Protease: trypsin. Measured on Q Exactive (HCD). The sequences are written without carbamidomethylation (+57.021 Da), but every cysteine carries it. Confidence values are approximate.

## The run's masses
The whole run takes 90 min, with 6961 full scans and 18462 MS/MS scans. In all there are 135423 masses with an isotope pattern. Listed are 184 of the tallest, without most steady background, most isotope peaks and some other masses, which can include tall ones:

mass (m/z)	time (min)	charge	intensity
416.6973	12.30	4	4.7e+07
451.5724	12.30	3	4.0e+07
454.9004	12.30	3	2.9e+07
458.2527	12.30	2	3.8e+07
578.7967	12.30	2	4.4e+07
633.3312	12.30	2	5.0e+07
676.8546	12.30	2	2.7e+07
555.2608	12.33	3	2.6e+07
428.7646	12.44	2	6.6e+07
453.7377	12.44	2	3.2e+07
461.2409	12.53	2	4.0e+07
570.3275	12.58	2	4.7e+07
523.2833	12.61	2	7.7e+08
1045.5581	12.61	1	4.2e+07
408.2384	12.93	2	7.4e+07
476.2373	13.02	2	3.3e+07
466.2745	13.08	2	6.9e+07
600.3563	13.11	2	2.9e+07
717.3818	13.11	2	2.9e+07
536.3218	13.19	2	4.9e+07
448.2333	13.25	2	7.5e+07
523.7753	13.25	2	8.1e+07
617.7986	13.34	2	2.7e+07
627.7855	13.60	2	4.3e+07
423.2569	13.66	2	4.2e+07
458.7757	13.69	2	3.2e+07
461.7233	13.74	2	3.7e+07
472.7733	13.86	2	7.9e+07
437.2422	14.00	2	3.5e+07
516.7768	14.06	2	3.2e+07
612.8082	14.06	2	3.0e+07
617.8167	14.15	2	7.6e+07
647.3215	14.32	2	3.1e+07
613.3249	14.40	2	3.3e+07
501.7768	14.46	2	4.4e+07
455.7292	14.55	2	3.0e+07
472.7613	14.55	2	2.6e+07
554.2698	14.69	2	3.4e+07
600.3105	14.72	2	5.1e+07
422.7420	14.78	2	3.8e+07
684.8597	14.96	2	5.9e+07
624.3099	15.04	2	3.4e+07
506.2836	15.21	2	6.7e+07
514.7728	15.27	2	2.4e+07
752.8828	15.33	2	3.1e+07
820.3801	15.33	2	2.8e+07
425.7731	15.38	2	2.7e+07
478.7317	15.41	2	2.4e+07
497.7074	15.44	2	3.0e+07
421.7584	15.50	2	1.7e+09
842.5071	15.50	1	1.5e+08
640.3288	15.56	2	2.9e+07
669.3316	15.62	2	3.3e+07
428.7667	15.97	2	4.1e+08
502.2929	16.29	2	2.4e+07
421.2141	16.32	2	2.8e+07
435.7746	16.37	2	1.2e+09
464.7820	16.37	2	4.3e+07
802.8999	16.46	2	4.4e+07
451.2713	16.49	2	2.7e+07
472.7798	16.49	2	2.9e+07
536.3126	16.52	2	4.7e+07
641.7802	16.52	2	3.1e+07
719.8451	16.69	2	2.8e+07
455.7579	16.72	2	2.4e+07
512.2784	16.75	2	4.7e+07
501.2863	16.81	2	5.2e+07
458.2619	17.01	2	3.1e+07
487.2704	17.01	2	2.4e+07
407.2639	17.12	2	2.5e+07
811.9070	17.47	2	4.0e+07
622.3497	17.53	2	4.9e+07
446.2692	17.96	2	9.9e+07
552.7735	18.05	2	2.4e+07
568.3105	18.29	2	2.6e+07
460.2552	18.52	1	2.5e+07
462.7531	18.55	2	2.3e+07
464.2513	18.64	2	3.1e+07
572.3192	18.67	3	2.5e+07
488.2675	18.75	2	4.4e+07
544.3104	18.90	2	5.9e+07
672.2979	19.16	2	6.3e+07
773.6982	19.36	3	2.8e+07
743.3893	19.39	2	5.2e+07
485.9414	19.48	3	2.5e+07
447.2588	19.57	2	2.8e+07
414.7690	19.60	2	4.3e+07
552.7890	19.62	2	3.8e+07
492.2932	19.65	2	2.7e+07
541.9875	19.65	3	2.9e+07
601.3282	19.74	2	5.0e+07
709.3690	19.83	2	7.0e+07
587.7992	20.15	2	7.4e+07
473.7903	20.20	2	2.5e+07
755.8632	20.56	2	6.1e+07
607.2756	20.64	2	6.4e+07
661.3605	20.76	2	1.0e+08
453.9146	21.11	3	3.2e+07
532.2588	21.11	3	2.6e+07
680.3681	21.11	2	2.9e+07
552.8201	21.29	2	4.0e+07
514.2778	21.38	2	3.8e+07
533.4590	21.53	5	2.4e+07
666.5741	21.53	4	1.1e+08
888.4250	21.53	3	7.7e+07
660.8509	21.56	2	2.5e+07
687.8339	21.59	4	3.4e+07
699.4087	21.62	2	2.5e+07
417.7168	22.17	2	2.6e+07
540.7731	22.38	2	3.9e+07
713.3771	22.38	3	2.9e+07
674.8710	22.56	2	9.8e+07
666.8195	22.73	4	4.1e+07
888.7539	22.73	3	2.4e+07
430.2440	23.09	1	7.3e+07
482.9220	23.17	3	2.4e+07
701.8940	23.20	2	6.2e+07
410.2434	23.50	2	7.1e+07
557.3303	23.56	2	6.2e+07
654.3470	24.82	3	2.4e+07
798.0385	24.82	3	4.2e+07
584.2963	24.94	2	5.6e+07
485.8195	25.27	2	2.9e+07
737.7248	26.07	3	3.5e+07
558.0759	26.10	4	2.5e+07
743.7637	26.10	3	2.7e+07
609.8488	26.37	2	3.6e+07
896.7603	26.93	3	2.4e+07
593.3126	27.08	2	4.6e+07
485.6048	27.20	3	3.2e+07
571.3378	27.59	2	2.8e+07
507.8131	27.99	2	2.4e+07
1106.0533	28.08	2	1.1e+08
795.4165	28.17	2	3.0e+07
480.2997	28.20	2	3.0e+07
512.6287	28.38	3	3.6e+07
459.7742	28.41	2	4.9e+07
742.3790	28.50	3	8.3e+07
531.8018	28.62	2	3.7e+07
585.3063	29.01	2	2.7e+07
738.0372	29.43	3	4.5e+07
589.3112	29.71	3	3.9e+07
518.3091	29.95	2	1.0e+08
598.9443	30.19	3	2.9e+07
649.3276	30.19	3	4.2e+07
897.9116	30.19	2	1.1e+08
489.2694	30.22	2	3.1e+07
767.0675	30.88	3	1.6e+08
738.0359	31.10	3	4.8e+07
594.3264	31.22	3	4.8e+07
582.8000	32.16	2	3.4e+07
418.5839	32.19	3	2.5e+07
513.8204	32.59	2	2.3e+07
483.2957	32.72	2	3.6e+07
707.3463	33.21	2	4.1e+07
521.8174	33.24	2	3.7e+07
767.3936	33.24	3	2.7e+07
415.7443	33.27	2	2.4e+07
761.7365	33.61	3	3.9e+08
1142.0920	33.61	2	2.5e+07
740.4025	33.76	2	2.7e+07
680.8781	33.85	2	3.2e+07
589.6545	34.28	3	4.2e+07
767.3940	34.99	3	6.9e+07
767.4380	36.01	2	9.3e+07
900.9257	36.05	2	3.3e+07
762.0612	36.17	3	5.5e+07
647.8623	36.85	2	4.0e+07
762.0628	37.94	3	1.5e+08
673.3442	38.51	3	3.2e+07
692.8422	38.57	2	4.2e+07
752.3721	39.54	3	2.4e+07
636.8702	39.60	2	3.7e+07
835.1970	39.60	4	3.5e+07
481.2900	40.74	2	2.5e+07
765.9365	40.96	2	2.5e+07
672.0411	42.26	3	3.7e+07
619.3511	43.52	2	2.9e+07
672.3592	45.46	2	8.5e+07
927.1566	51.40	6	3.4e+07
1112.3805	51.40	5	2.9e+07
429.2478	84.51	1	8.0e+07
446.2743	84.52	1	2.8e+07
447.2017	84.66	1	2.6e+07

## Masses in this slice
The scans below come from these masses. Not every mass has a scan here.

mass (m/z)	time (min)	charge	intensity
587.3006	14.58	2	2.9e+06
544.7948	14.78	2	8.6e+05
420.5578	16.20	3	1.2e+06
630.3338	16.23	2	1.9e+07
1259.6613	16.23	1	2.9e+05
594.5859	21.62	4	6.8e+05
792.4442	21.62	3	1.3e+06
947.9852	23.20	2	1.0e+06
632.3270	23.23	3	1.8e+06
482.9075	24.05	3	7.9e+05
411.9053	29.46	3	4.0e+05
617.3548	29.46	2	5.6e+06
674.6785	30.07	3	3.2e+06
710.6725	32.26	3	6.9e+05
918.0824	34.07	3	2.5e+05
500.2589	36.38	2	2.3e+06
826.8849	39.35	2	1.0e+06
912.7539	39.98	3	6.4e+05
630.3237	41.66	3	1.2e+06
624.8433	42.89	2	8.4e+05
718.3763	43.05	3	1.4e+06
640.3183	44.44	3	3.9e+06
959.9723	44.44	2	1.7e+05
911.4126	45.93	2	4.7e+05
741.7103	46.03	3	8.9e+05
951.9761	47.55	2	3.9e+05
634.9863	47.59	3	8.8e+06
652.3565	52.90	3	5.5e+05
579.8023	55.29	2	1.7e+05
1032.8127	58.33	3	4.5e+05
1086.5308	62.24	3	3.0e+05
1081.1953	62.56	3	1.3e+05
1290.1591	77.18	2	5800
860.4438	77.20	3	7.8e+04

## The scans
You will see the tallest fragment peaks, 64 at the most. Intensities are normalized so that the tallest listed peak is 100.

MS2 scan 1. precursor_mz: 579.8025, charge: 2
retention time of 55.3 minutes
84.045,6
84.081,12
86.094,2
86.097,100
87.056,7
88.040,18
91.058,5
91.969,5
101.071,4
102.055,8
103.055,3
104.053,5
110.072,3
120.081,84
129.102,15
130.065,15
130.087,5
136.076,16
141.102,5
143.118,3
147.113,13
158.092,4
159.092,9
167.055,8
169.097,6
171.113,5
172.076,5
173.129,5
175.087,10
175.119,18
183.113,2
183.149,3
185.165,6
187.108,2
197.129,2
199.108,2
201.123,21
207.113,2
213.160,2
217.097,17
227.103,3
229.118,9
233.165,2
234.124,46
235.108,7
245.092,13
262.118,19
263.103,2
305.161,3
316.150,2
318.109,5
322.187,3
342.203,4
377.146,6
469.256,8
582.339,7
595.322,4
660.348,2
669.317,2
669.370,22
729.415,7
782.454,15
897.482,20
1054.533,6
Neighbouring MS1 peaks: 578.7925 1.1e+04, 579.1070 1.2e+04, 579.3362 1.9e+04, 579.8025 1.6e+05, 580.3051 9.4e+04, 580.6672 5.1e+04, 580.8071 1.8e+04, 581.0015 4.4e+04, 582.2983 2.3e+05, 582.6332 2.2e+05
Possible sequences:
#1 NFDLSLFFR (firm)
Peak annotations:
86.097  Imm-L/I
120.081  Imm-F
234.124  a2
669.370  y5
201.123  internal LS
897.482  y7
262.118  b2
88.040  Imm-D
175.119  y1
782.454  y6
245.092  b2-NH3
229.118  internal DL
469.256  y3
87.056  a1
582.339  y4
235.108  internal FD-CO
377.146  b3
173.129  internal LS-CO
158.092  y1-NH3
322.187  y2
305.161  y2-NH3
263.103  internal FD
183.113  internal LS-H2O
316.150  internal DLS

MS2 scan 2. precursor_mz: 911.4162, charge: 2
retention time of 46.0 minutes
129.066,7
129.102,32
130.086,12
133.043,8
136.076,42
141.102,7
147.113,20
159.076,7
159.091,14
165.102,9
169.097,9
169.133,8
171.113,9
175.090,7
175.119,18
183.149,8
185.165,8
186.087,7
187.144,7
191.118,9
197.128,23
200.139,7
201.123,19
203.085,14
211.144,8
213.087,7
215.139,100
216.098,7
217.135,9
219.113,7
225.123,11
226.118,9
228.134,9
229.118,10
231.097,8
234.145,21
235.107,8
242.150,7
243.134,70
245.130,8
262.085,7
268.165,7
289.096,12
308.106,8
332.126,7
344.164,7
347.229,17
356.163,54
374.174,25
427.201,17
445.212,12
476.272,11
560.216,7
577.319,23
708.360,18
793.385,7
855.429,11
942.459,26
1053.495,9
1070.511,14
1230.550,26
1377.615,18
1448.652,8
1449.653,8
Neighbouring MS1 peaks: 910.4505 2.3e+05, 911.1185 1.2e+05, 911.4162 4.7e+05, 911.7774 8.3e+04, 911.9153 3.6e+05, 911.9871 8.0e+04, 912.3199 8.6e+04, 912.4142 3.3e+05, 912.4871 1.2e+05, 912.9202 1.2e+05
Possible sequences:
#1 EIMAFCQSFMTELSK (firm)
Peak annotations:
215.139  a2
243.134  b2
356.163  b3-H2O
129.102  y1-H2O
1230.550  y10
942.459  y8
374.174  b3
577.319  y5
234.145  y2
147.113  y1
201.123  internal LS
1377.615  y11
708.360  y6
347.229  y3
427.201  b4-H2O
203.085  internal MA
1070.511  y9
289.096  internal CQ
445.212  b4
130.086  y1-NH3
476.272  y4
855.429  y7
225.123  b2-H2O
1053.495  y9-NH3
217.135  internal IM-CO
191.118  internal AF-CO
133.043  Imm-C(cam)
1449.653  y12 iso1
308.106  internal FC
1448.652  y12
245.130  internal IM
231.097  internal TE
235.107  internal SF
216.098  internal QS
175.090  internal MA-CO
219.113  internal AF
213.087  internal TE-H2O

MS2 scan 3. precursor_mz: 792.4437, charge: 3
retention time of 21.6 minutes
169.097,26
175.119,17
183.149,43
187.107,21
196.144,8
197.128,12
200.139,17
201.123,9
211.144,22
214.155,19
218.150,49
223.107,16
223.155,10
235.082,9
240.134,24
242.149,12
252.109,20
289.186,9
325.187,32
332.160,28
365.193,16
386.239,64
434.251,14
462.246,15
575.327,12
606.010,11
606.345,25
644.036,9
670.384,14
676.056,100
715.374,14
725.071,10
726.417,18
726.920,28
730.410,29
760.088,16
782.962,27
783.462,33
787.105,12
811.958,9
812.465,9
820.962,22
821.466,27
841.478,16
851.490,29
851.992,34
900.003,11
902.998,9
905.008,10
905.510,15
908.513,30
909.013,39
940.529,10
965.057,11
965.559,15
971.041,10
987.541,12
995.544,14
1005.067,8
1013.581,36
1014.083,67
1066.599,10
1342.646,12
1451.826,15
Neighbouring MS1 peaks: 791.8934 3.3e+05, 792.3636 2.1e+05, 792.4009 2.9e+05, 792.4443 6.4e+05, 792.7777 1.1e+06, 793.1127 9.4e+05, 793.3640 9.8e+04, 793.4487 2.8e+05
Possible sequences:
#1 VSYPINHIQNIVRPISSAPAAK (firm)
Peak annotations:
676.056  y19+++
1014.083  y19++ iso1
386.239  y4
218.150  y2
909.013  y17++ iso1
1013.581  y19++
851.992  y16++ iso1
783.462  y15++ iso1
325.187  internal PIN
908.513  y17++
851.490  y16++
730.410  y20+++
332.160  b3-H2O
726.920  y14++ iso1
782.962  y15++
169.097  b2-H2O
240.134  internal APA
187.107  b2
726.417  y14++
200.139  y2-H2O
365.193  internal INH
841.478  y9
965.559  y18++ iso1
462.246  internal PINH
1451.826  y14
995.544  b18++
575.327  internal PINHI
900.003  y17-NH3++
965.057  y18++
289.186  y3
201.123  y2-NH3
1005.067  y19-NH3++

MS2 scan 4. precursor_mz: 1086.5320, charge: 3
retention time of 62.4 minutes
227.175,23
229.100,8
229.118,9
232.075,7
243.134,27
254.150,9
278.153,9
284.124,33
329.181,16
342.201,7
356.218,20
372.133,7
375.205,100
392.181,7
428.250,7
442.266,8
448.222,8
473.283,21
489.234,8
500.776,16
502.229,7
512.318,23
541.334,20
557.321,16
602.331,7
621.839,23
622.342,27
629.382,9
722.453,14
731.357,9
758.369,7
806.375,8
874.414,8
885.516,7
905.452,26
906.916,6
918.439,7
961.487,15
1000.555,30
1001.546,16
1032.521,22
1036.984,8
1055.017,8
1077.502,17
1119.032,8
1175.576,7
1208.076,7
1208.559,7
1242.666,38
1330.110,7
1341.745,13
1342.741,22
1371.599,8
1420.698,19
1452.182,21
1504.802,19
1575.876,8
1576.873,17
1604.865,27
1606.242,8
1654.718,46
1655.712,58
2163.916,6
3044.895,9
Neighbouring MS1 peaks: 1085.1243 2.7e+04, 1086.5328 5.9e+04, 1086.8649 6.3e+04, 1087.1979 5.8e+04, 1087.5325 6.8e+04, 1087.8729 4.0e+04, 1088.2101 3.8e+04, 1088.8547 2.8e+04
Possible sequences:
#1 LVSQILESN[Deamidated]GSSSM[Oxidation]ATVCAGTLALMDAGVPMK at M+2 (tentative)
#2 LVSQILESNGSSSM[Oxidation]ATVCAGTLALMDAGVPMK at M+3 (speculative)
Either deamidation, or the instrument picked a heavier isotope.
Peak annotations (best match):
375.205  y3
1032.521  y10
541.334  b5
961.487  y9
278.153  y2
602.331  y6
428.250  b4

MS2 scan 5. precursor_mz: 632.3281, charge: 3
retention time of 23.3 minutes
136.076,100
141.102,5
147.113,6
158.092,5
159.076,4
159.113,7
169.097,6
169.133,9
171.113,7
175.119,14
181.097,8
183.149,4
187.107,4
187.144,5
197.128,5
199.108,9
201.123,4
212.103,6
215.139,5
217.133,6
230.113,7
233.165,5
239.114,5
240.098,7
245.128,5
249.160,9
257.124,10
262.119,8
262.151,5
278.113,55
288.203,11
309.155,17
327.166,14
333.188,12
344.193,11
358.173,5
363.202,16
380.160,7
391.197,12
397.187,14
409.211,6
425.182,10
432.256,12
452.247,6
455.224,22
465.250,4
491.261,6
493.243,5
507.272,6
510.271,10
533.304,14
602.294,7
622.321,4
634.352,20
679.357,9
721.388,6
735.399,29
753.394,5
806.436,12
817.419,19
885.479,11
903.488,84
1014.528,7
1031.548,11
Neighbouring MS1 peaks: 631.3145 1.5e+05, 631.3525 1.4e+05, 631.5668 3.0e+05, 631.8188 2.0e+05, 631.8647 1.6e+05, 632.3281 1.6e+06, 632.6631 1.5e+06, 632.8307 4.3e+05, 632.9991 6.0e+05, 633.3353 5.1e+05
Possible sequences:
#1 GGYIFPTQQPATTTVASR (firm)
Peak annotations:
136.076  Imm-Y
903.488  y9
278.113  b3
735.399  y7
455.224  internal PTQQ
634.352  y6
309.155  internal PTQ-H2O
363.202  a4
533.304  y5
175.119  y1
327.166  internal PTQ
806.436  y8
391.197  b4
432.256  y4
333.188  y3
1031.548  y10
885.479  y9-H2O
257.124  internal QQ
199.108  internal PT
679.357  y13++
181.097  internal PT-H2O
230.113  internal TQ
1014.528  y10-NH3
171.113  internal VA
169.097  internal PA
507.272  y10-H2O++
212.103  internal TQ-H2O
452.247  y9++
217.133  internal FP-CO
262.151  y2
158.092  y1-NH3
245.128  internal FP
141.102  internal PA-CO
358.173  internal TQQ
159.076  internal AS
622.321  y12-NH3++
201.123  internal TV

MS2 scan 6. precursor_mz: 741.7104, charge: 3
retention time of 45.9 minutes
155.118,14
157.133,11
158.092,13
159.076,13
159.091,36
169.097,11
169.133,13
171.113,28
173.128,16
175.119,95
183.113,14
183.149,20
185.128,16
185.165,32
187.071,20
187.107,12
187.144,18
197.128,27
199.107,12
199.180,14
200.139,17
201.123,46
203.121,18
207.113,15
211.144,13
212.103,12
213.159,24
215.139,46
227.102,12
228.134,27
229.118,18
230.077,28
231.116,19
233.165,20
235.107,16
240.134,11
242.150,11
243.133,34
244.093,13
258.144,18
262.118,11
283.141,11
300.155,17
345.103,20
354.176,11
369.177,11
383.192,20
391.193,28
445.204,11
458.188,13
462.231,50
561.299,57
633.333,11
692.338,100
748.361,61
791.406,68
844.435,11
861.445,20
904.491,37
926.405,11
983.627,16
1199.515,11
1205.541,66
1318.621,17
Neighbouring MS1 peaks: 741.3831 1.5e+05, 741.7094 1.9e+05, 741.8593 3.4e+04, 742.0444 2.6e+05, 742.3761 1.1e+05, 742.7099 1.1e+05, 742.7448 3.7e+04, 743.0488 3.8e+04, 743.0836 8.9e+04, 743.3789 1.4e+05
Possible sequences:
#1 VRDVYDINDDILVMVATDR at M+1 (tentative)
#2 VRDVYDINDDLLVMVATDR at M+1 (tentative)
The I/L forms fit the peaks equally well.
Peak annotations (best match):
692.338  y6
175.119  y1
791.406  y7
1205.541  b10
748.361  b6
561.299  y5
462.231  y4
201.123  internal DI-CO
904.491  y8
185.165  internal LV-CO
171.113  internal VA
230.077  internal ND
391.193  y3
228.134  internal IN
213.159  internal LV
861.445  b7
345.103  internal NDD
231.116  internal VM
203.121  internal VM-CO
229.118  internal DI
1318.621  b11
200.139  internal IN-CO
458.188  internal DIND
158.092  y1-NH3
633.333  b5
354.176  b3-NH3
445.204  y4-NH3

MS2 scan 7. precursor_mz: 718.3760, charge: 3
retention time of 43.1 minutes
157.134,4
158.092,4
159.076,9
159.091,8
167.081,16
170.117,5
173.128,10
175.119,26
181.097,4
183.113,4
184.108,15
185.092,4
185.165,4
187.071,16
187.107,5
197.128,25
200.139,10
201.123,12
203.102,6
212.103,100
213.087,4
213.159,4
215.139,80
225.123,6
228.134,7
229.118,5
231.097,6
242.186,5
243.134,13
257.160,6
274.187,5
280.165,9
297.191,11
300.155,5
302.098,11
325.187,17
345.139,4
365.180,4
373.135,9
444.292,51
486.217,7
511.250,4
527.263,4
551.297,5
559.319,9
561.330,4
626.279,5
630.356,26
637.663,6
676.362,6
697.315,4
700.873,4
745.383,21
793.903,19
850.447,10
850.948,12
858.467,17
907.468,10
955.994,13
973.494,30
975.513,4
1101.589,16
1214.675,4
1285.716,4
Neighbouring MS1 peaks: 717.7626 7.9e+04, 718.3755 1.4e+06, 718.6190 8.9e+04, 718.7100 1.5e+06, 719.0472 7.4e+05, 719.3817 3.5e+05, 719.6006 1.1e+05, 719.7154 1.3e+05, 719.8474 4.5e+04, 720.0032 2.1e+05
Possible sequences:
#1 ELPNIGEDALKDLDADGIVR (firm)
Peak annotations:
212.103  internal PN
215.139  a2
444.292  y4
973.494  y9
630.356  y6
175.119  y1
745.383  y7
793.903  y15++
325.187  internal LPN
858.467  y8
1101.589  y10
187.071  internal GE
184.108  internal PN-CO
243.134  b2
955.994  y18++
201.123  internal DL-CO
850.948  y16++ iso1
302.098  internal GED
200.139  internal NI-CO
850.447  y16++
907.468  y17++
373.135  internal GEDA
280.165  y5++
559.319  y5
159.076  internal GE-CO
228.134  internal NI
257.160  y2-NH3
637.663  y18+++
225.123  b2-H2O
551.297  y10++
274.187  y2
242.186  internal LK
229.118  internal DL
300.155  internal IGE
626.279  internal PNIGED
511.250  internal PNIGE
700.873  y13++
1214.675  y11
185.165  internal IV-CO
158.092  y1-NH3
213.159  internal IV
1285.716  y12

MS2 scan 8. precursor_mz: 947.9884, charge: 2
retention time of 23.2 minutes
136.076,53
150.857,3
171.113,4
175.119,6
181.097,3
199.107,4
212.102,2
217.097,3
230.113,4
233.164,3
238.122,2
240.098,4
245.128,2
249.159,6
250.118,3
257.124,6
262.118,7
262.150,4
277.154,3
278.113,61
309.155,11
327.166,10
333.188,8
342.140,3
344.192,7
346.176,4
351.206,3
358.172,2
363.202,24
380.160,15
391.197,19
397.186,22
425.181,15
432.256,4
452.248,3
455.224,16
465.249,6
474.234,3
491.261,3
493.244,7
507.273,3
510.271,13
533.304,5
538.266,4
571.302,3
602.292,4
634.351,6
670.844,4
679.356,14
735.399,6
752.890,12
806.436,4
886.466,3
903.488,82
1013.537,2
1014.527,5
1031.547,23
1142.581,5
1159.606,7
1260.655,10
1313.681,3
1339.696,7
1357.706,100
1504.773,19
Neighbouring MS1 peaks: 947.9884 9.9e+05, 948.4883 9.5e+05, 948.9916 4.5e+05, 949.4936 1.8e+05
The same neutral mass as scan 5, in a different charge state and at about the same time. The peaks in common include that scan's y5, y6, y7, y8, y9, y9++, y10 and y13++.
Possible sequences:
#1 GGYIFPTQQPATTTVASR (firm)
Peak annotations:
1357.706  y13
903.488  y9
278.113  b3
136.076  Imm-Y
363.202  a4
1031.547  y10
1504.773  y14
391.197  b4
455.224  internal PTQQ
679.356  y13++
510.271  a5
752.890  y14++
309.155  internal PTQ-H2O
1260.655  y12
327.166  internal PTQ
333.188  y3
1339.696  y13-H2O
1159.606  y11
735.399  y7
634.351  y6
175.119  y1
257.124  internal QQ
249.159  internal YI-CO
533.304  y5
1014.527  y10-NH3
538.266  b5
262.150  y2
806.436  y8
199.107  internal PT
230.113  internal TQ
432.256  y4
171.113  internal VA
670.844  y13-NH3++
346.176  internal FPT
474.234  internal FPTQ
452.248  y9++
571.302  y11-H2O++
277.154  internal YI
181.097  internal PT-H2O
250.118  a3
886.466  y9-NH3
507.273  y10-H2O++
1013.537  y10-H2O
358.172  internal TQQ
245.128  internal FP
212.102  internal TQ-H2O

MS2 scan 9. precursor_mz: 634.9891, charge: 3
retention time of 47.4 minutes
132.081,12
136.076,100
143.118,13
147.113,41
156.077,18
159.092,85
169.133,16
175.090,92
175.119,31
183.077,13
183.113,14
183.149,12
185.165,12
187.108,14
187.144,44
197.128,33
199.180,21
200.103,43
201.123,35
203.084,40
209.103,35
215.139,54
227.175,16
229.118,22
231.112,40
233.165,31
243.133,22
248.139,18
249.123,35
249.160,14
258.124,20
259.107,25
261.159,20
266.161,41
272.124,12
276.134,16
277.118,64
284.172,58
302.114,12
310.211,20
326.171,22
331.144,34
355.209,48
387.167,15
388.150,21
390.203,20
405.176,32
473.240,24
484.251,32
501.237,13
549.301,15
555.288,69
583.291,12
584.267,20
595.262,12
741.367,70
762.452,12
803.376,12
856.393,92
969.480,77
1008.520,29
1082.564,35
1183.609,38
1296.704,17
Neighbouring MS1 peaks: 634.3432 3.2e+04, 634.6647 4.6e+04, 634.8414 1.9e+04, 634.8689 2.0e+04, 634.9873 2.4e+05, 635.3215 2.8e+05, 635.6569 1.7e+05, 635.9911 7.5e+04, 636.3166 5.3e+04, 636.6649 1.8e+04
Possible sequences:
#1 MAQFELTLLDWAEAHK (firm)
Peak annotations:
175.090  a2
856.393  y7
159.092  Imm-W
969.480  y8
741.367  y6
555.288  y5
277.118  internal FE
284.172  y2
215.139  internal LT
355.209  y3
187.144  internal LT-CO
200.103  internal AQ
266.161  y2-H2O
147.113  y1
203.084  b2
1183.609  y10
1082.564  y9
201.123  internal LD-CO
249.123  internal FE-CO
209.103  internal AH
331.144  b3
197.128  internal LT-H2O
484.251  y4
405.176  internal QFE
259.107  internal FE-H2O
243.133  internal EL
229.118  internal LD
199.180  internal LL-CO
258.124  internal WA
390.203  internal FEL
248.139  internal QF-CO
1296.704  y11
276.134  internal QF
227.175  internal LL
387.167  internal WAE
302.114  internal DW
272.124  internal AEA
803.376  b7-H2O

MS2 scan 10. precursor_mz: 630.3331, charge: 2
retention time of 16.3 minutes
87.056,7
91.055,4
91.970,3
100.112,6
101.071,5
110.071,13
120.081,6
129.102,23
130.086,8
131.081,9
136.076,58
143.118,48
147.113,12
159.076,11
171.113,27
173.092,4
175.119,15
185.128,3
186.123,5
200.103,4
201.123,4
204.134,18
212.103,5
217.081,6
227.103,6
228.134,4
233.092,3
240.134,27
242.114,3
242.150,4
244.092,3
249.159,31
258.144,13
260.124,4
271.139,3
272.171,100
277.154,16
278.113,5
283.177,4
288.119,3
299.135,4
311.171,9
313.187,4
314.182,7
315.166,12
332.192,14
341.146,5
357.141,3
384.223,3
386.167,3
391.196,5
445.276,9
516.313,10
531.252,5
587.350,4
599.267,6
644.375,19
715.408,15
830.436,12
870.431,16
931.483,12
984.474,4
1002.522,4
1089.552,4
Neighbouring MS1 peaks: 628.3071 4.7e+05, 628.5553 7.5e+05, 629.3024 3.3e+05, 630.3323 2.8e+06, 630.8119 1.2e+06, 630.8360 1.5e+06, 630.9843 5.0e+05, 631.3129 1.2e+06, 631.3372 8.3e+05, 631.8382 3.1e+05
Possible sequences:
#1 GLSATDAGAALQGK (firm)
Peak annotations:
143.118  a2
240.134  b3-H2O
171.113  b2
129.102  y1-H2O
644.375  y7
204.134  y2
715.408  y8
332.192  y3
258.144  b3
830.436  y9
315.166  y3-NH3
147.113  y1
931.483  y10
516.313  y5
445.276  y4
311.171  b4-H2O
130.086  y1-NH3
314.182  y3-H2O
186.123  y2-H2O
101.071  Imm-Q
200.103  internal AGA
1089.552  y12
260.124  internal SAT
313.187  internal ALQ
587.350  y6
1002.522  y11
244.092  internal DAG
242.114  internal SAT-H2O
384.223  internal AALQ
288.119  internal ATD
271.139  internal AGAA

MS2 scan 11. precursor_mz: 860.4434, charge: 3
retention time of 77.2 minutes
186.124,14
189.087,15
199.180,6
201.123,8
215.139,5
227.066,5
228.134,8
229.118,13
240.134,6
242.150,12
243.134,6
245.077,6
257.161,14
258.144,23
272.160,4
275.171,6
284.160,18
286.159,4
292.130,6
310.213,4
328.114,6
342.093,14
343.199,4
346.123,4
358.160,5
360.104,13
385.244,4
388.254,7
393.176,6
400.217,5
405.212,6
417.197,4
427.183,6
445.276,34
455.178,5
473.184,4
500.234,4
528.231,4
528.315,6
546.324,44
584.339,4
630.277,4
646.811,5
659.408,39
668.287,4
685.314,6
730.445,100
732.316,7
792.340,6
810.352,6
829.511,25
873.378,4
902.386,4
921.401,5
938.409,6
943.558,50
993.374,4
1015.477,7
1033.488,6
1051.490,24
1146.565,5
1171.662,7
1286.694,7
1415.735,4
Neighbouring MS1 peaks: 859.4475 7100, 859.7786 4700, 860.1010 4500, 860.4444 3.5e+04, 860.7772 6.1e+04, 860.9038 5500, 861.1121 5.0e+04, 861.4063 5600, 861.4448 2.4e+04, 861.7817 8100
Possible sequences:
#1 STLDETYQLIEDDINVALTGLQK (firm)
Peak annotations:
730.445  y7
943.558  y9
546.324  y5
659.408  y6
445.276  y4
829.511  y8
1051.490  b9
258.144  y2-NH3
284.160  b3-H2O
189.087  b2
257.161  y2-H2O
342.093  internal EDD-H2O
360.104  internal EDD
229.118  internal LD
242.150  internal QL
228.134  internal IN
201.123  internal LD-CO
1286.694  y12
388.254  y3
1171.662  y11
1033.488  b9-H2O
328.114  internal DET-H2O
275.171  y2
938.409  b8
810.352  b7
528.315  y5-H2O
405.212  internal YQL
292.130  internal YQ
393.176  internal TYQ
792.340  b7-H2O
243.134  internal IE
245.077  internal DE
358.160  internal LDE
400.217  internal TGLQ
215.139  internal TL
227.066  internal DE-H2O
1146.565  b10-H2O
1415.735  y13
417.197  b4
346.123  internal DET
343.199  internal ALTG
528.231  b5-H2O
473.184  internal IEDD
385.244  internal VALT
272.160  internal LTG

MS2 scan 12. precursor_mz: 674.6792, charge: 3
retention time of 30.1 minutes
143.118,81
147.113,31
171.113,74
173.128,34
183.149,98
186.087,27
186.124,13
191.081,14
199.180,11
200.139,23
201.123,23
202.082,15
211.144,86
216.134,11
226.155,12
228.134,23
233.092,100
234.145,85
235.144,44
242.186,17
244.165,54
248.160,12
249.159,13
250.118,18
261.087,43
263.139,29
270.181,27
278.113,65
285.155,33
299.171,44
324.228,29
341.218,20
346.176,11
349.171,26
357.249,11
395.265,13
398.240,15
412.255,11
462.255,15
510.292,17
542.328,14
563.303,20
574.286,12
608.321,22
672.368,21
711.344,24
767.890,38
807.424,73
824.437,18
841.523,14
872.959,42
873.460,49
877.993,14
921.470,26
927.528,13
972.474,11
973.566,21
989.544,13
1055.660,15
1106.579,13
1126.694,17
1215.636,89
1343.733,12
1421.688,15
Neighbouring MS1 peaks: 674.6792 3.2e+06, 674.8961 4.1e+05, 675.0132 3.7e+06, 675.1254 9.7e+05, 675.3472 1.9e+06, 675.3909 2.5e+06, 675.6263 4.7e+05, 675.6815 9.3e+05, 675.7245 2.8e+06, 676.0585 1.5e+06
Possible sequences:
#1 YNPLLADEGKNPFTLDSK (firm)
Peak annotations:
234.145  y2
807.424  y7
278.113  b2
873.460  y16++ iso1
261.087  b2-NH3
872.959  y16++
767.890  y14++
147.113  y1
324.228  internal PLL
349.171  y3
921.470  y8
711.344  y13++
672.368  b6
563.303  y5
824.437  y15++
250.118  a2
510.292  internal PLLAD
462.255  y4
1421.688  y13
1106.579  y10
395.265  internal PLLA
574.286  internal PFTLD
216.134  y2-H2O
346.176  internal PFT
Likely interfering peptide: AVVANLLKPEGLNYGQLPK/3 at m/z 675.39, with b2 171.113, y2 244.165, b3 270.181, b4 341.218, y3 357.249, y5 542.328, y9 989.544, y11 1215.636, y12 1343.733

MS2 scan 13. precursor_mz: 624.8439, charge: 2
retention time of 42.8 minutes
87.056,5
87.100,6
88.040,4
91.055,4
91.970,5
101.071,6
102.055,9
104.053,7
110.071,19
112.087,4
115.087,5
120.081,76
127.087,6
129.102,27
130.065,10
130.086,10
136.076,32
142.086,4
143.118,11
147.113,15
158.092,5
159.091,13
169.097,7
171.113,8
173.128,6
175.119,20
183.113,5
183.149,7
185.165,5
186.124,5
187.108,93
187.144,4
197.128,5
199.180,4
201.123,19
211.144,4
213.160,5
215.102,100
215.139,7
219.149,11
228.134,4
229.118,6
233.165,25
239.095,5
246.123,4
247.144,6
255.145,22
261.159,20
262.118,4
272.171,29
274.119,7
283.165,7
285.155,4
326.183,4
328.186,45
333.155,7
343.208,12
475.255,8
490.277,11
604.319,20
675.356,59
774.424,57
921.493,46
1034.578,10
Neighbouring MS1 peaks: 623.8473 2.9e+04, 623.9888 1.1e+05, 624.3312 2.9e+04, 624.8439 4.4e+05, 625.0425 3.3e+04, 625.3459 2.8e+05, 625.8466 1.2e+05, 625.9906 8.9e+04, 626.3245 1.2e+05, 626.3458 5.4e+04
Possible sequences:
#1 DVLFVANFAPR (firm)
Peak annotations:
215.102  b2
187.108  a2
120.081  Imm-F
675.356  y6
774.424  y7
921.493  y8
328.186  b3
272.171  y2
233.165  internal LF-CO
255.145  y2-NH3
261.159  internal LF
604.319  y5
175.119  y1
343.208  y3
219.149  internal FV-CO
490.277  y4
143.118  internal VA-CO
1034.578  y9
171.113  internal VA
475.255  b4
333.155  internal ANF
169.097  internal AP
247.144  internal FV
87.056  Imm-N
158.092  y1-NH3
185.165  internal VL-CO
213.160  internal VL
112.087  Imm-R-NH3
326.183  y3-NH3
88.040  a1
262.118  internal NF
285.155  internal VAN

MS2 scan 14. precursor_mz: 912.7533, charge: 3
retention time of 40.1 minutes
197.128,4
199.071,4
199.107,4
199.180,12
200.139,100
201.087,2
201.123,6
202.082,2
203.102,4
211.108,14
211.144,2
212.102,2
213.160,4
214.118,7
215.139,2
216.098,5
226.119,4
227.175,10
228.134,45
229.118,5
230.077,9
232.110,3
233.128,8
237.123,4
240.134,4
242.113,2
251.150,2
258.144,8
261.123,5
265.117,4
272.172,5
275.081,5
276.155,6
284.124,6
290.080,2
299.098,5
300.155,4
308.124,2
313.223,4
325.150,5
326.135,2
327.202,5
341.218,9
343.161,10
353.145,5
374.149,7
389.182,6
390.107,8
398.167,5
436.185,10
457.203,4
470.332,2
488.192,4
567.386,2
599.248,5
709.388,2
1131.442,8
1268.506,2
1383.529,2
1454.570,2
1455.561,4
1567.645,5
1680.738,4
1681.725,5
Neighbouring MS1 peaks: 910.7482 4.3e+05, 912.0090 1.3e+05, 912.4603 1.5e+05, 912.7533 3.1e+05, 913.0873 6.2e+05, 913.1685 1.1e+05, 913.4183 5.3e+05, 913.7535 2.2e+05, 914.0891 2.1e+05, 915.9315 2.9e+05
Possible sequences:
#1 NLDNCVNIILLADHGMDQTYCEK (firm)
Peak annotations:
200.139  a2
228.134  b2
211.108  b2-NH3
199.180  internal II-CO
436.185  y3
227.175  internal II
343.161  b3
341.218  internal NII
230.077  internal DN
258.144  y2-H2O
390.107  internal DNC
1131.442  y9
214.118  internal VN
374.149  internal NCV
201.123  internal LD-CO
276.155  y2
1567.645  y13
599.248  y4
229.118  internal LD
275.081  internal NC
325.150  b3-H2O
327.202  internal VNI
237.123  internal TY-CO
457.203  b4
1680.738  y14
265.117  internal TY
488.192  internal NCVN
300.155  internal LAD
202.082  internal DN-CO
326.135  b3-NH3
1454.570  y12
1383.529  y11
1268.506  y10
290.080  internal CE

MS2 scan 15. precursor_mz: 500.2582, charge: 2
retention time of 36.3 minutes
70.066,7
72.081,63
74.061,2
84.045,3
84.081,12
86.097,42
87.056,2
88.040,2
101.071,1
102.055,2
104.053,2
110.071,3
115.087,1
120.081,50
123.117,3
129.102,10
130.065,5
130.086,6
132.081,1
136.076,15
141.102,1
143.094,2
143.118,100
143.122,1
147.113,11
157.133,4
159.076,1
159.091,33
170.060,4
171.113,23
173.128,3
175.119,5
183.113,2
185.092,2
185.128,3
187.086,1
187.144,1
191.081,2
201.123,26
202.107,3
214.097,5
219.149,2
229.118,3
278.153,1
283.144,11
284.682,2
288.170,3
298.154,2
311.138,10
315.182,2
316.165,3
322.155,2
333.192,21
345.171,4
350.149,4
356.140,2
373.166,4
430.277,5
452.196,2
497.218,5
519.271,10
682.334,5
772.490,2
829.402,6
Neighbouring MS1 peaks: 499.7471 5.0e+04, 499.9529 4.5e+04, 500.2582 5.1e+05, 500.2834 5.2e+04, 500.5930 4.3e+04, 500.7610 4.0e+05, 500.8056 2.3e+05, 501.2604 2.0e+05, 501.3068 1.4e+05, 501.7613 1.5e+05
Possible sequences:
#1 AVFYWWK (firm)
Peak annotations:
143.118  a2
72.081  Imm-V
120.081  Imm-F
159.091  Imm-W
171.113  b2
333.192  y2
136.076  Imm-Y
84.081  Imm-K-NH3
147.113  y1
283.144  internal FY-CO
129.102  y1-H2O
519.271  y3
311.138  internal FY
130.086  y1-NH3
829.402  y5
682.334  y4
497.218  internal FYW
350.149  internal YW
373.166  internal WW
345.171  internal WW-CO
316.165  y2-NH3
315.182  y2-H2O
322.155  internal YW-CO

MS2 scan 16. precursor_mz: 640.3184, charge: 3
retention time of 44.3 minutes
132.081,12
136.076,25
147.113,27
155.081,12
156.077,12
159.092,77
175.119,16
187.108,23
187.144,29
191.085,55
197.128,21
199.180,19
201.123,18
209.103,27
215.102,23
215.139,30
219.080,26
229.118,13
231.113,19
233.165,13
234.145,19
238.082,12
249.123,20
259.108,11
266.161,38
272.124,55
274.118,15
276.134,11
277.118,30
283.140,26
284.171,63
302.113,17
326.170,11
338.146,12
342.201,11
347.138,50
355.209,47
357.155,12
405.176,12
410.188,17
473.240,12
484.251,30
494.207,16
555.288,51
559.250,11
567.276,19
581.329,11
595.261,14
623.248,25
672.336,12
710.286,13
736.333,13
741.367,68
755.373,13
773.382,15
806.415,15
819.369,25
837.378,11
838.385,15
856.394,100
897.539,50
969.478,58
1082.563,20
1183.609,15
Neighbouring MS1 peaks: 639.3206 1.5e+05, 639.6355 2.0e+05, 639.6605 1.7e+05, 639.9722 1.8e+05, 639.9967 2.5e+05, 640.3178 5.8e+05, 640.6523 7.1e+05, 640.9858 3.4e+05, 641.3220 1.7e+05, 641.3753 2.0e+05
Compared with scan 9, the neutral mass is about 15.99 Da heavier. Shared peaks include that scan's y3, y4, y5, y6, y7, y8, y9 and y10. Shifted by that mass: that scan's b2 to 219.080, b3 to 347.138.
Possible sequences:
#1 M[Oxidation]AQFELTLLDWAEAHK (firm)
Peak annotations:
856.394  y7
159.092  Imm-W
741.367  y6
284.171  y2
969.478  y8
272.124  internal AEA
191.085  a2
555.288  y5
347.138  b3
355.209  y3
266.161  y2-H2O
277.118  internal FE
484.251  y4
215.139  internal LT
187.144  internal LT-CO
147.113  y1
209.103  internal AH
219.080  b2
283.140  b3-CH4SO
819.369  b7-H2O
623.248  b5
197.128  internal LT-H2O
1082.563  y9
249.123  internal FE-CO
201.123  internal LD-CO
302.113  internal DW
494.207  b4
274.118  internal DW-CO
1183.609  y10
838.385  y7-H2O
773.382  b7-CH4SO
736.333  b6
229.118  internal LD
405.176  internal QFE
672.336  b6-CH4SO
338.146  internal EAH
155.081  b2-CH4SO
259.108  internal FE-H2O
276.134  internal QF
837.378  b7
342.201  internal LLD
559.250  b5-CH4SO

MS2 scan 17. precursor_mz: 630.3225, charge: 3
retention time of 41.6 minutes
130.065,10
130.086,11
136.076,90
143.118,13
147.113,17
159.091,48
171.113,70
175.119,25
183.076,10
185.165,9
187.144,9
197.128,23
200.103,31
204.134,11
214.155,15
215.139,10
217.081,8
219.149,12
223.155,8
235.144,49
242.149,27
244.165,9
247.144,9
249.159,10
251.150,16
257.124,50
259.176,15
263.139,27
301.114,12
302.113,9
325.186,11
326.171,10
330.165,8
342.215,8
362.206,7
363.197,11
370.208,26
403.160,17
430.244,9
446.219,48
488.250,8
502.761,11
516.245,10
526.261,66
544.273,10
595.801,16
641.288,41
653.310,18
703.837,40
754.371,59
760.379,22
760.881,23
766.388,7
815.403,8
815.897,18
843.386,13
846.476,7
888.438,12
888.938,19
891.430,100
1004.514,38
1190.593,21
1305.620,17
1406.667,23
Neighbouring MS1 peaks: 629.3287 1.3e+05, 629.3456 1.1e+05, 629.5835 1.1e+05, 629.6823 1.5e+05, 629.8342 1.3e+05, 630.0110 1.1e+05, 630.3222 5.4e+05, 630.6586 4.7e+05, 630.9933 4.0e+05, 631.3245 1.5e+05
Possible sequences:
#1 IGAQITDWLHLDYSTR (firm)
Peak annotations:
891.430  y7
136.076  Imm-Y
171.113  b2
526.261  y4
754.371  y6
257.124  internal GAQ
159.091  Imm-W
446.219  y7++
641.288  y5
703.837  y11++
1004.514  y8
200.103  internal AQ
242.149  b3
370.208  b4
175.119  y1
760.881  y12++ iso1
197.128  internal IT-H2O
1406.667  y11
760.379  y12++
1190.593  y9
888.938  y15++ iso1
815.897  y13-NH3++
653.310  y10++
1305.620  y10
403.160  internal TDW
251.150  internal LH
595.801  y9++
214.155  a3
143.118  a2
888.438  y15++
363.197  y3
502.761  y8++
215.139  internal IT
516.245  internal ITDW
302.113  internal DW
187.144  internal IT-CO
217.081  internal TD
223.155  internal LH-CO
330.165  internal ITD
815.403  y13-H2O++
342.215  a4

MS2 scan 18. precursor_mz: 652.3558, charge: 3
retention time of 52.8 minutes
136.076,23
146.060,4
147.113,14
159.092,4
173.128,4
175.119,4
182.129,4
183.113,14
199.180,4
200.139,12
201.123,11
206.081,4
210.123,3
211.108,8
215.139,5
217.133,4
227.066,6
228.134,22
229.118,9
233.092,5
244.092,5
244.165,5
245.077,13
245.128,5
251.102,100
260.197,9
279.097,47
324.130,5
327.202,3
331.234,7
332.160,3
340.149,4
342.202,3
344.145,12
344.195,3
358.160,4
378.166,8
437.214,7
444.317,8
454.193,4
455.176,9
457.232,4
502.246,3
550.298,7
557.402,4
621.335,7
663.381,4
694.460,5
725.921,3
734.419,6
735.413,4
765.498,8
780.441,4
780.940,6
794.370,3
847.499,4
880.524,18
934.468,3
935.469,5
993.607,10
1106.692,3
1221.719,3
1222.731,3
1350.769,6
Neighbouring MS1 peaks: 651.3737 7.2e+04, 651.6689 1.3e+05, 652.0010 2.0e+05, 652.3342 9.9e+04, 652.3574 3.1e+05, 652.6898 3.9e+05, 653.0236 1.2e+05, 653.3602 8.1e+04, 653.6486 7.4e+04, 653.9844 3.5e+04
Possible sequences:
#1 DYVQVEDLIDAHILALK (firm)
Peak annotations:
251.102  a2
279.097  b2
136.076  Imm-Y
228.134  internal VQ
880.524  y8
147.113  y1
245.077  internal ED
344.145  internal VED
200.139  internal VQ-CO
201.123  internal VE-CO
993.607  y9
229.118  internal VE
260.197  y2
444.317  y4
211.108  internal VE-H2O
765.498  y7
378.166  b3
331.234  y3
437.214  internal IDAH
1350.769  y12
780.940  y14-NH3++
227.066  internal ED-H2O
694.460  y6
324.130  internal DAH
557.402  y5
340.149  internal EDL-H2O
358.160  internal EDL
780.441  y14-H2O++
457.232  internal VEDL
342.202  internal DLI
1106.692  y10
1222.731  y11 iso1
327.202  internal VQV
1221.719  y11

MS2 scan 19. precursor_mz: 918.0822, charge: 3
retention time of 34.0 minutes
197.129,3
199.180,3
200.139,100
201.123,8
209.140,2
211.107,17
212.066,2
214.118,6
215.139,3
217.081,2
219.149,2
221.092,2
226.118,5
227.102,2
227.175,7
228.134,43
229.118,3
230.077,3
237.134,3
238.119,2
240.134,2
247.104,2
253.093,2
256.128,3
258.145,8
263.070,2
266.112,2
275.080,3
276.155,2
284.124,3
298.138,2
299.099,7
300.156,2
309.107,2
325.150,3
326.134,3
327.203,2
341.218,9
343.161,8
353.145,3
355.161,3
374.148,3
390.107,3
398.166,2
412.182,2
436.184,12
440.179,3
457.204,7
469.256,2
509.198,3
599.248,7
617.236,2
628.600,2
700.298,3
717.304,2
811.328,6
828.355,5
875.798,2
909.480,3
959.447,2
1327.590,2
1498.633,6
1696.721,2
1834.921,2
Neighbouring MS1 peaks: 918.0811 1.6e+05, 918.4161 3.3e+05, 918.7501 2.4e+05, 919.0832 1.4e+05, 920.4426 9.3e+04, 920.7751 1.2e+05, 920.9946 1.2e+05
Relative to scan 14, this peptide measures about 15.99 Da heavier. The peaks in common include that scan's b2, b3, b4, y2, y3 and y4. Shifted by that mass: that scan's y14 to 1696.721.
Possible sequences:
#1 NLDNCVNIILLADHGM[Oxidation]DQTYCEK (good)
Peak annotations:
200.139  a2
228.134  b2
211.107  b2-NH3
436.184  y3
341.218  internal NII
258.145  y2-H2O
201.123  internal LD-CO
343.161  b3
227.175  internal II
457.204  b4
599.248  y4
811.328  y6-NH3
214.118  internal VN
828.355  y6
325.150  b3-H2O
700.298  y5
199.180  internal II-CO
390.107  internal DNC
440.179  b4-NH3
275.080  internal NC
326.134  b3-NH3
230.077  internal DN
229.118  internal LD
374.148  internal NCV
327.203  internal VNI
1696.721  y14
263.070  internal M[Oxidation]D
276.155  y2
300.156  internal LAD
617.236  b5
253.093  internal DH

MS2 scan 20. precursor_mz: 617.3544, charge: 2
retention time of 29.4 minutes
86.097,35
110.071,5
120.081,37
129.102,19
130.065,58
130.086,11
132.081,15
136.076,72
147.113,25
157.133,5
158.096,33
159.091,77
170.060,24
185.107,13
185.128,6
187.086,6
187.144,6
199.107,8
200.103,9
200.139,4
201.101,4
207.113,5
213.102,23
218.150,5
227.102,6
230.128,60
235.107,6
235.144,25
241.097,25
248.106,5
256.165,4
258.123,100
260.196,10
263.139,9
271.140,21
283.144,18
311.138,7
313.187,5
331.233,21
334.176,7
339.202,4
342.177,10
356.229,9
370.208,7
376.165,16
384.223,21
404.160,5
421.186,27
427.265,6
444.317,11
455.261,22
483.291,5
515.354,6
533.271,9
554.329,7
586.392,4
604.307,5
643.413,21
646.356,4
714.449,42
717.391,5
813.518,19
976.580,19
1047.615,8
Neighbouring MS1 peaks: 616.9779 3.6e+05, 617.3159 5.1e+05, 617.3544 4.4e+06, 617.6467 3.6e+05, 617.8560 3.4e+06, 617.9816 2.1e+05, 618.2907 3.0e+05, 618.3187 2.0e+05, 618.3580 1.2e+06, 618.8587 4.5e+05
Possible sequences:
#1 WAYVAGAAIAIK (firm)
Peak annotations:
258.123  b2
159.091  Imm-W
136.076  Imm-Y
230.128  a2
714.449  y8
86.097  Imm-L/I
421.186  b3
235.144  internal YV-CO
147.113  y1
331.233  y3
271.140  internal AGAA
643.413  y7
813.518  y9
129.102  y1-H2O
976.580  y10
130.086  y1-NH3
444.317  y4
260.196  y2
200.103  internal AGA
263.139  internal YV
1047.615  y11
334.176  internal AYV
235.107  internal AY
515.354  y5
185.128  internal AI
157.133  internal AI-CO
207.113  internal AY-CO
313.187  internal GAAI
256.165  internal AAI
586.392  y6

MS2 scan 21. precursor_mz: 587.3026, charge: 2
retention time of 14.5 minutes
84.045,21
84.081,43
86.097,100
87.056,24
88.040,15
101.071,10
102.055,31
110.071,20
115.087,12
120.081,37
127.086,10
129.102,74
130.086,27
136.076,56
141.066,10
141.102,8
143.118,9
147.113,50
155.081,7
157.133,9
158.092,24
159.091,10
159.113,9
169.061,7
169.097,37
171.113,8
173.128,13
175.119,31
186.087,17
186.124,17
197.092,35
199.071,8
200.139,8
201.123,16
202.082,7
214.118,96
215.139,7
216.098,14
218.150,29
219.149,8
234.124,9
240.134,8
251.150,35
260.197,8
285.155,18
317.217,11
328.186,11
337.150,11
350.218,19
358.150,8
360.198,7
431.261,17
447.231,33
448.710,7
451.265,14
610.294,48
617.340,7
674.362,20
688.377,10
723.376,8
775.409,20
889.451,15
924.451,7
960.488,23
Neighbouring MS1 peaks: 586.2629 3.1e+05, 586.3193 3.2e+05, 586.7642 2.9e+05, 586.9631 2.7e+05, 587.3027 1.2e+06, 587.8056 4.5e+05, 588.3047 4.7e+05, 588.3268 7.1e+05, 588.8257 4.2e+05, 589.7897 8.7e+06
Possible sequences:
#1 VNANTGWNVAK (firm)
Peak annotations:
214.118  b2
129.102  y1-H2O
147.113  y1
84.081  Imm-K-NH3
197.092  b2-NH3
218.150  y2
130.086  y1-NH3
87.056  Imm-N
960.488  y9
674.362  y6
775.409  y7
285.155  b3
186.124  a2
431.261  y4
201.123  y2-NH3
889.451  y8
317.217  y3
159.091  Imm-W
358.150  internal GWN
200.139  y2-H2O
617.340  y5

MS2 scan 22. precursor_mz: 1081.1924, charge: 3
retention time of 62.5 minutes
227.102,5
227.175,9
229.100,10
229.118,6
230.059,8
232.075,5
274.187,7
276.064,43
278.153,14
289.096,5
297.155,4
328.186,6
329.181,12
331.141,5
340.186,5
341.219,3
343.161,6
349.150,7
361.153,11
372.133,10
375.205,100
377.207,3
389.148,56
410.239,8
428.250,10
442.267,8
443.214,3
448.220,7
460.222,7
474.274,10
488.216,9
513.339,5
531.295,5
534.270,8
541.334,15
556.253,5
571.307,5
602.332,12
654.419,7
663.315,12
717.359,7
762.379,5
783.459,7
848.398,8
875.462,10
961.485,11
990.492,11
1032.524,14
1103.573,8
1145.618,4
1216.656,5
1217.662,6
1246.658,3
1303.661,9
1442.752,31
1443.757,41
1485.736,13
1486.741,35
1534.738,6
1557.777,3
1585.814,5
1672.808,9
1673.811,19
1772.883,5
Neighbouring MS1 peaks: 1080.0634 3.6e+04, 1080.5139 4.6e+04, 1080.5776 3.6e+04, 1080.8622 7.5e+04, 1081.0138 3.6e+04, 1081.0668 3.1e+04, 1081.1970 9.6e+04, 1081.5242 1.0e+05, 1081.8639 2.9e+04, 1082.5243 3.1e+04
Possible sequences:
#1 LVSQILESN[Deamidated]GSSSMATVCAGTLALMDAGVPMK at M+2 (good)
Peak annotations:
375.205  y3
541.334  b5
278.153  y2
1032.524  y10
602.332  y6
329.181  internal SQI
961.485  y9
361.153  internal TVC
428.250  b4
474.274  y4
848.398  y8
442.267  internal SQIL
410.239  b4-H2O
783.459  b7
654.419  b6
717.359  y7
1534.738  y15
343.161  internal DAGV
513.339  a5
289.096  internal CAG
331.141  internal VCA
531.295  y5
1246.658  y12

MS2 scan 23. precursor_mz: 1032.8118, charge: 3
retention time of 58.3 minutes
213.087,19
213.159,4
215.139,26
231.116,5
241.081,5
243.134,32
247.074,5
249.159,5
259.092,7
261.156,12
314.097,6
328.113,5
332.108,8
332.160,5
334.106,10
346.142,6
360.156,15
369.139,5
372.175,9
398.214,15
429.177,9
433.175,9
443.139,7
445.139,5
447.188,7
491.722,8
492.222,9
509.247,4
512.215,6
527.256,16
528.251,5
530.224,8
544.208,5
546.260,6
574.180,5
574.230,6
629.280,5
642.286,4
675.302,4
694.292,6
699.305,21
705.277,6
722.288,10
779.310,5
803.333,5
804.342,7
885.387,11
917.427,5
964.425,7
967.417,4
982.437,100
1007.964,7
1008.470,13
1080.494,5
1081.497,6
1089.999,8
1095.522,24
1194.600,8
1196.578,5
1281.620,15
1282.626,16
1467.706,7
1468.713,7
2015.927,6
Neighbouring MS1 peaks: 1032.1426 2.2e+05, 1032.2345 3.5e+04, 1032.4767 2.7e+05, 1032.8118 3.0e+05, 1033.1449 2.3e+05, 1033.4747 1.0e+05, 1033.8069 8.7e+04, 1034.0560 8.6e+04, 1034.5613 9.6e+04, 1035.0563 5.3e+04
Possible sequences:
#1 LEESDMVLYPDFSTWSVLPWGDEHGGK at M+2 (firm)
Peak annotations:
982.437  y9
243.134  b2
215.139  a2
1095.522  y10
699.305  y7
213.087  internal PD
527.256  y5
1282.626  y12 iso1
1281.620  y12
360.156  internal PDF
398.214  y4
1008.470  y18++ iso1
261.156  y3
885.387  y8
722.288  internal PWGDEH
334.106  internal SDM
372.175  b3
492.222  y9++ iso1
433.175  internal SDMV
332.108  internal ESD
1194.600  y11
491.722  y9++
804.342  b7
259.092  internal EE
964.425  y9-H2O
1468.713  y13 iso1
1467.706  y13
1007.964  y18++
447.188  internal PDFS
346.142  internal DMV
705.277  b6
574.230  b5
314.097  internal ESD-H2O
1081.497  b9 iso1
247.074  internal DM
241.081  internal EE-H2O
917.427  b8
231.116  internal MV
1080.494  b9
642.286  y6
509.247  y5-H2O
213.159  internal VL

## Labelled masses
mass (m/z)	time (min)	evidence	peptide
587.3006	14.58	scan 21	VNANTGWNVAK
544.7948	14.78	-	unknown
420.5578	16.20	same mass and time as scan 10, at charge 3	GLSATDAGAALQGK
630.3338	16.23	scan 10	GLSATDAGAALQGK
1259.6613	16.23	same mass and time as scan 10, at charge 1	GLSATDAGAALQGK
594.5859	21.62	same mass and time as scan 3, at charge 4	VSYPINHIQNIVRPISSAPAAK
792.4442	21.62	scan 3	VSYPINHIQNIVRPISSAPAAK
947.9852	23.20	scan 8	GGYIFPTQQPATTTVASR
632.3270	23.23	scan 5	GGYIFPTQQPATTTVASR
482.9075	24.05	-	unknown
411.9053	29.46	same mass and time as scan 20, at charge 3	WAYVAGAAIAIK
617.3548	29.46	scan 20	WAYVAGAAIAIK
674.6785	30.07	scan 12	YNPLLADEGKNPFTLDSK
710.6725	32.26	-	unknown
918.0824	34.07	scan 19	NLDNCVNIILLADHGM[Oxidation]DQTYCEK
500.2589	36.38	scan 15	AVFYWWK
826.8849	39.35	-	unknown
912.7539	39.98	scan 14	NLDNCVNIILLADHGMDQTYCEK
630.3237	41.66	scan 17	IGAQITDWLHLDYSTR
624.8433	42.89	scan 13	DVLFVANFAPR
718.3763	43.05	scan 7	ELPNIGEDALKDLDADGIVR
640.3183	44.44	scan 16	M[Oxidation]AQFELTLLDWAEAHK
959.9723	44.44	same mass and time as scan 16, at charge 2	M[Oxidation]AQFELTLLDWAEAHK
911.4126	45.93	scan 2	EIMAFCQSFMTELSK
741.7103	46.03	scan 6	VRDVYDINDDILVMVATDR at M+1 (I or L uncertain)
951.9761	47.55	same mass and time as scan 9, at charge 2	MAQFELTLLDWAEAHK
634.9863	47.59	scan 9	MAQFELTLLDWAEAHK
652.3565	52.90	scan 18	DYVQVEDLIDAHILALK
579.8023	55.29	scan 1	NFDLSLFFR
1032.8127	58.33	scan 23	LEESDMVLYPDFSTWSVLPWGDEHGGK at M+2
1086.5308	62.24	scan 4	LVSQILESN[Deamidated]GSSSM[Oxidation]ATVCAGTLALMDAGVPMK at M+2 (only a guess)
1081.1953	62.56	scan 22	LVSQILESN[Deamidated]GSSSMATVCAGTLALMDAGVPMK at M+2
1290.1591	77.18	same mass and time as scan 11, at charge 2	STLDETYQLIEDDINVALTGLQK
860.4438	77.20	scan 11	STLDETYQLIEDDINVALTGLQK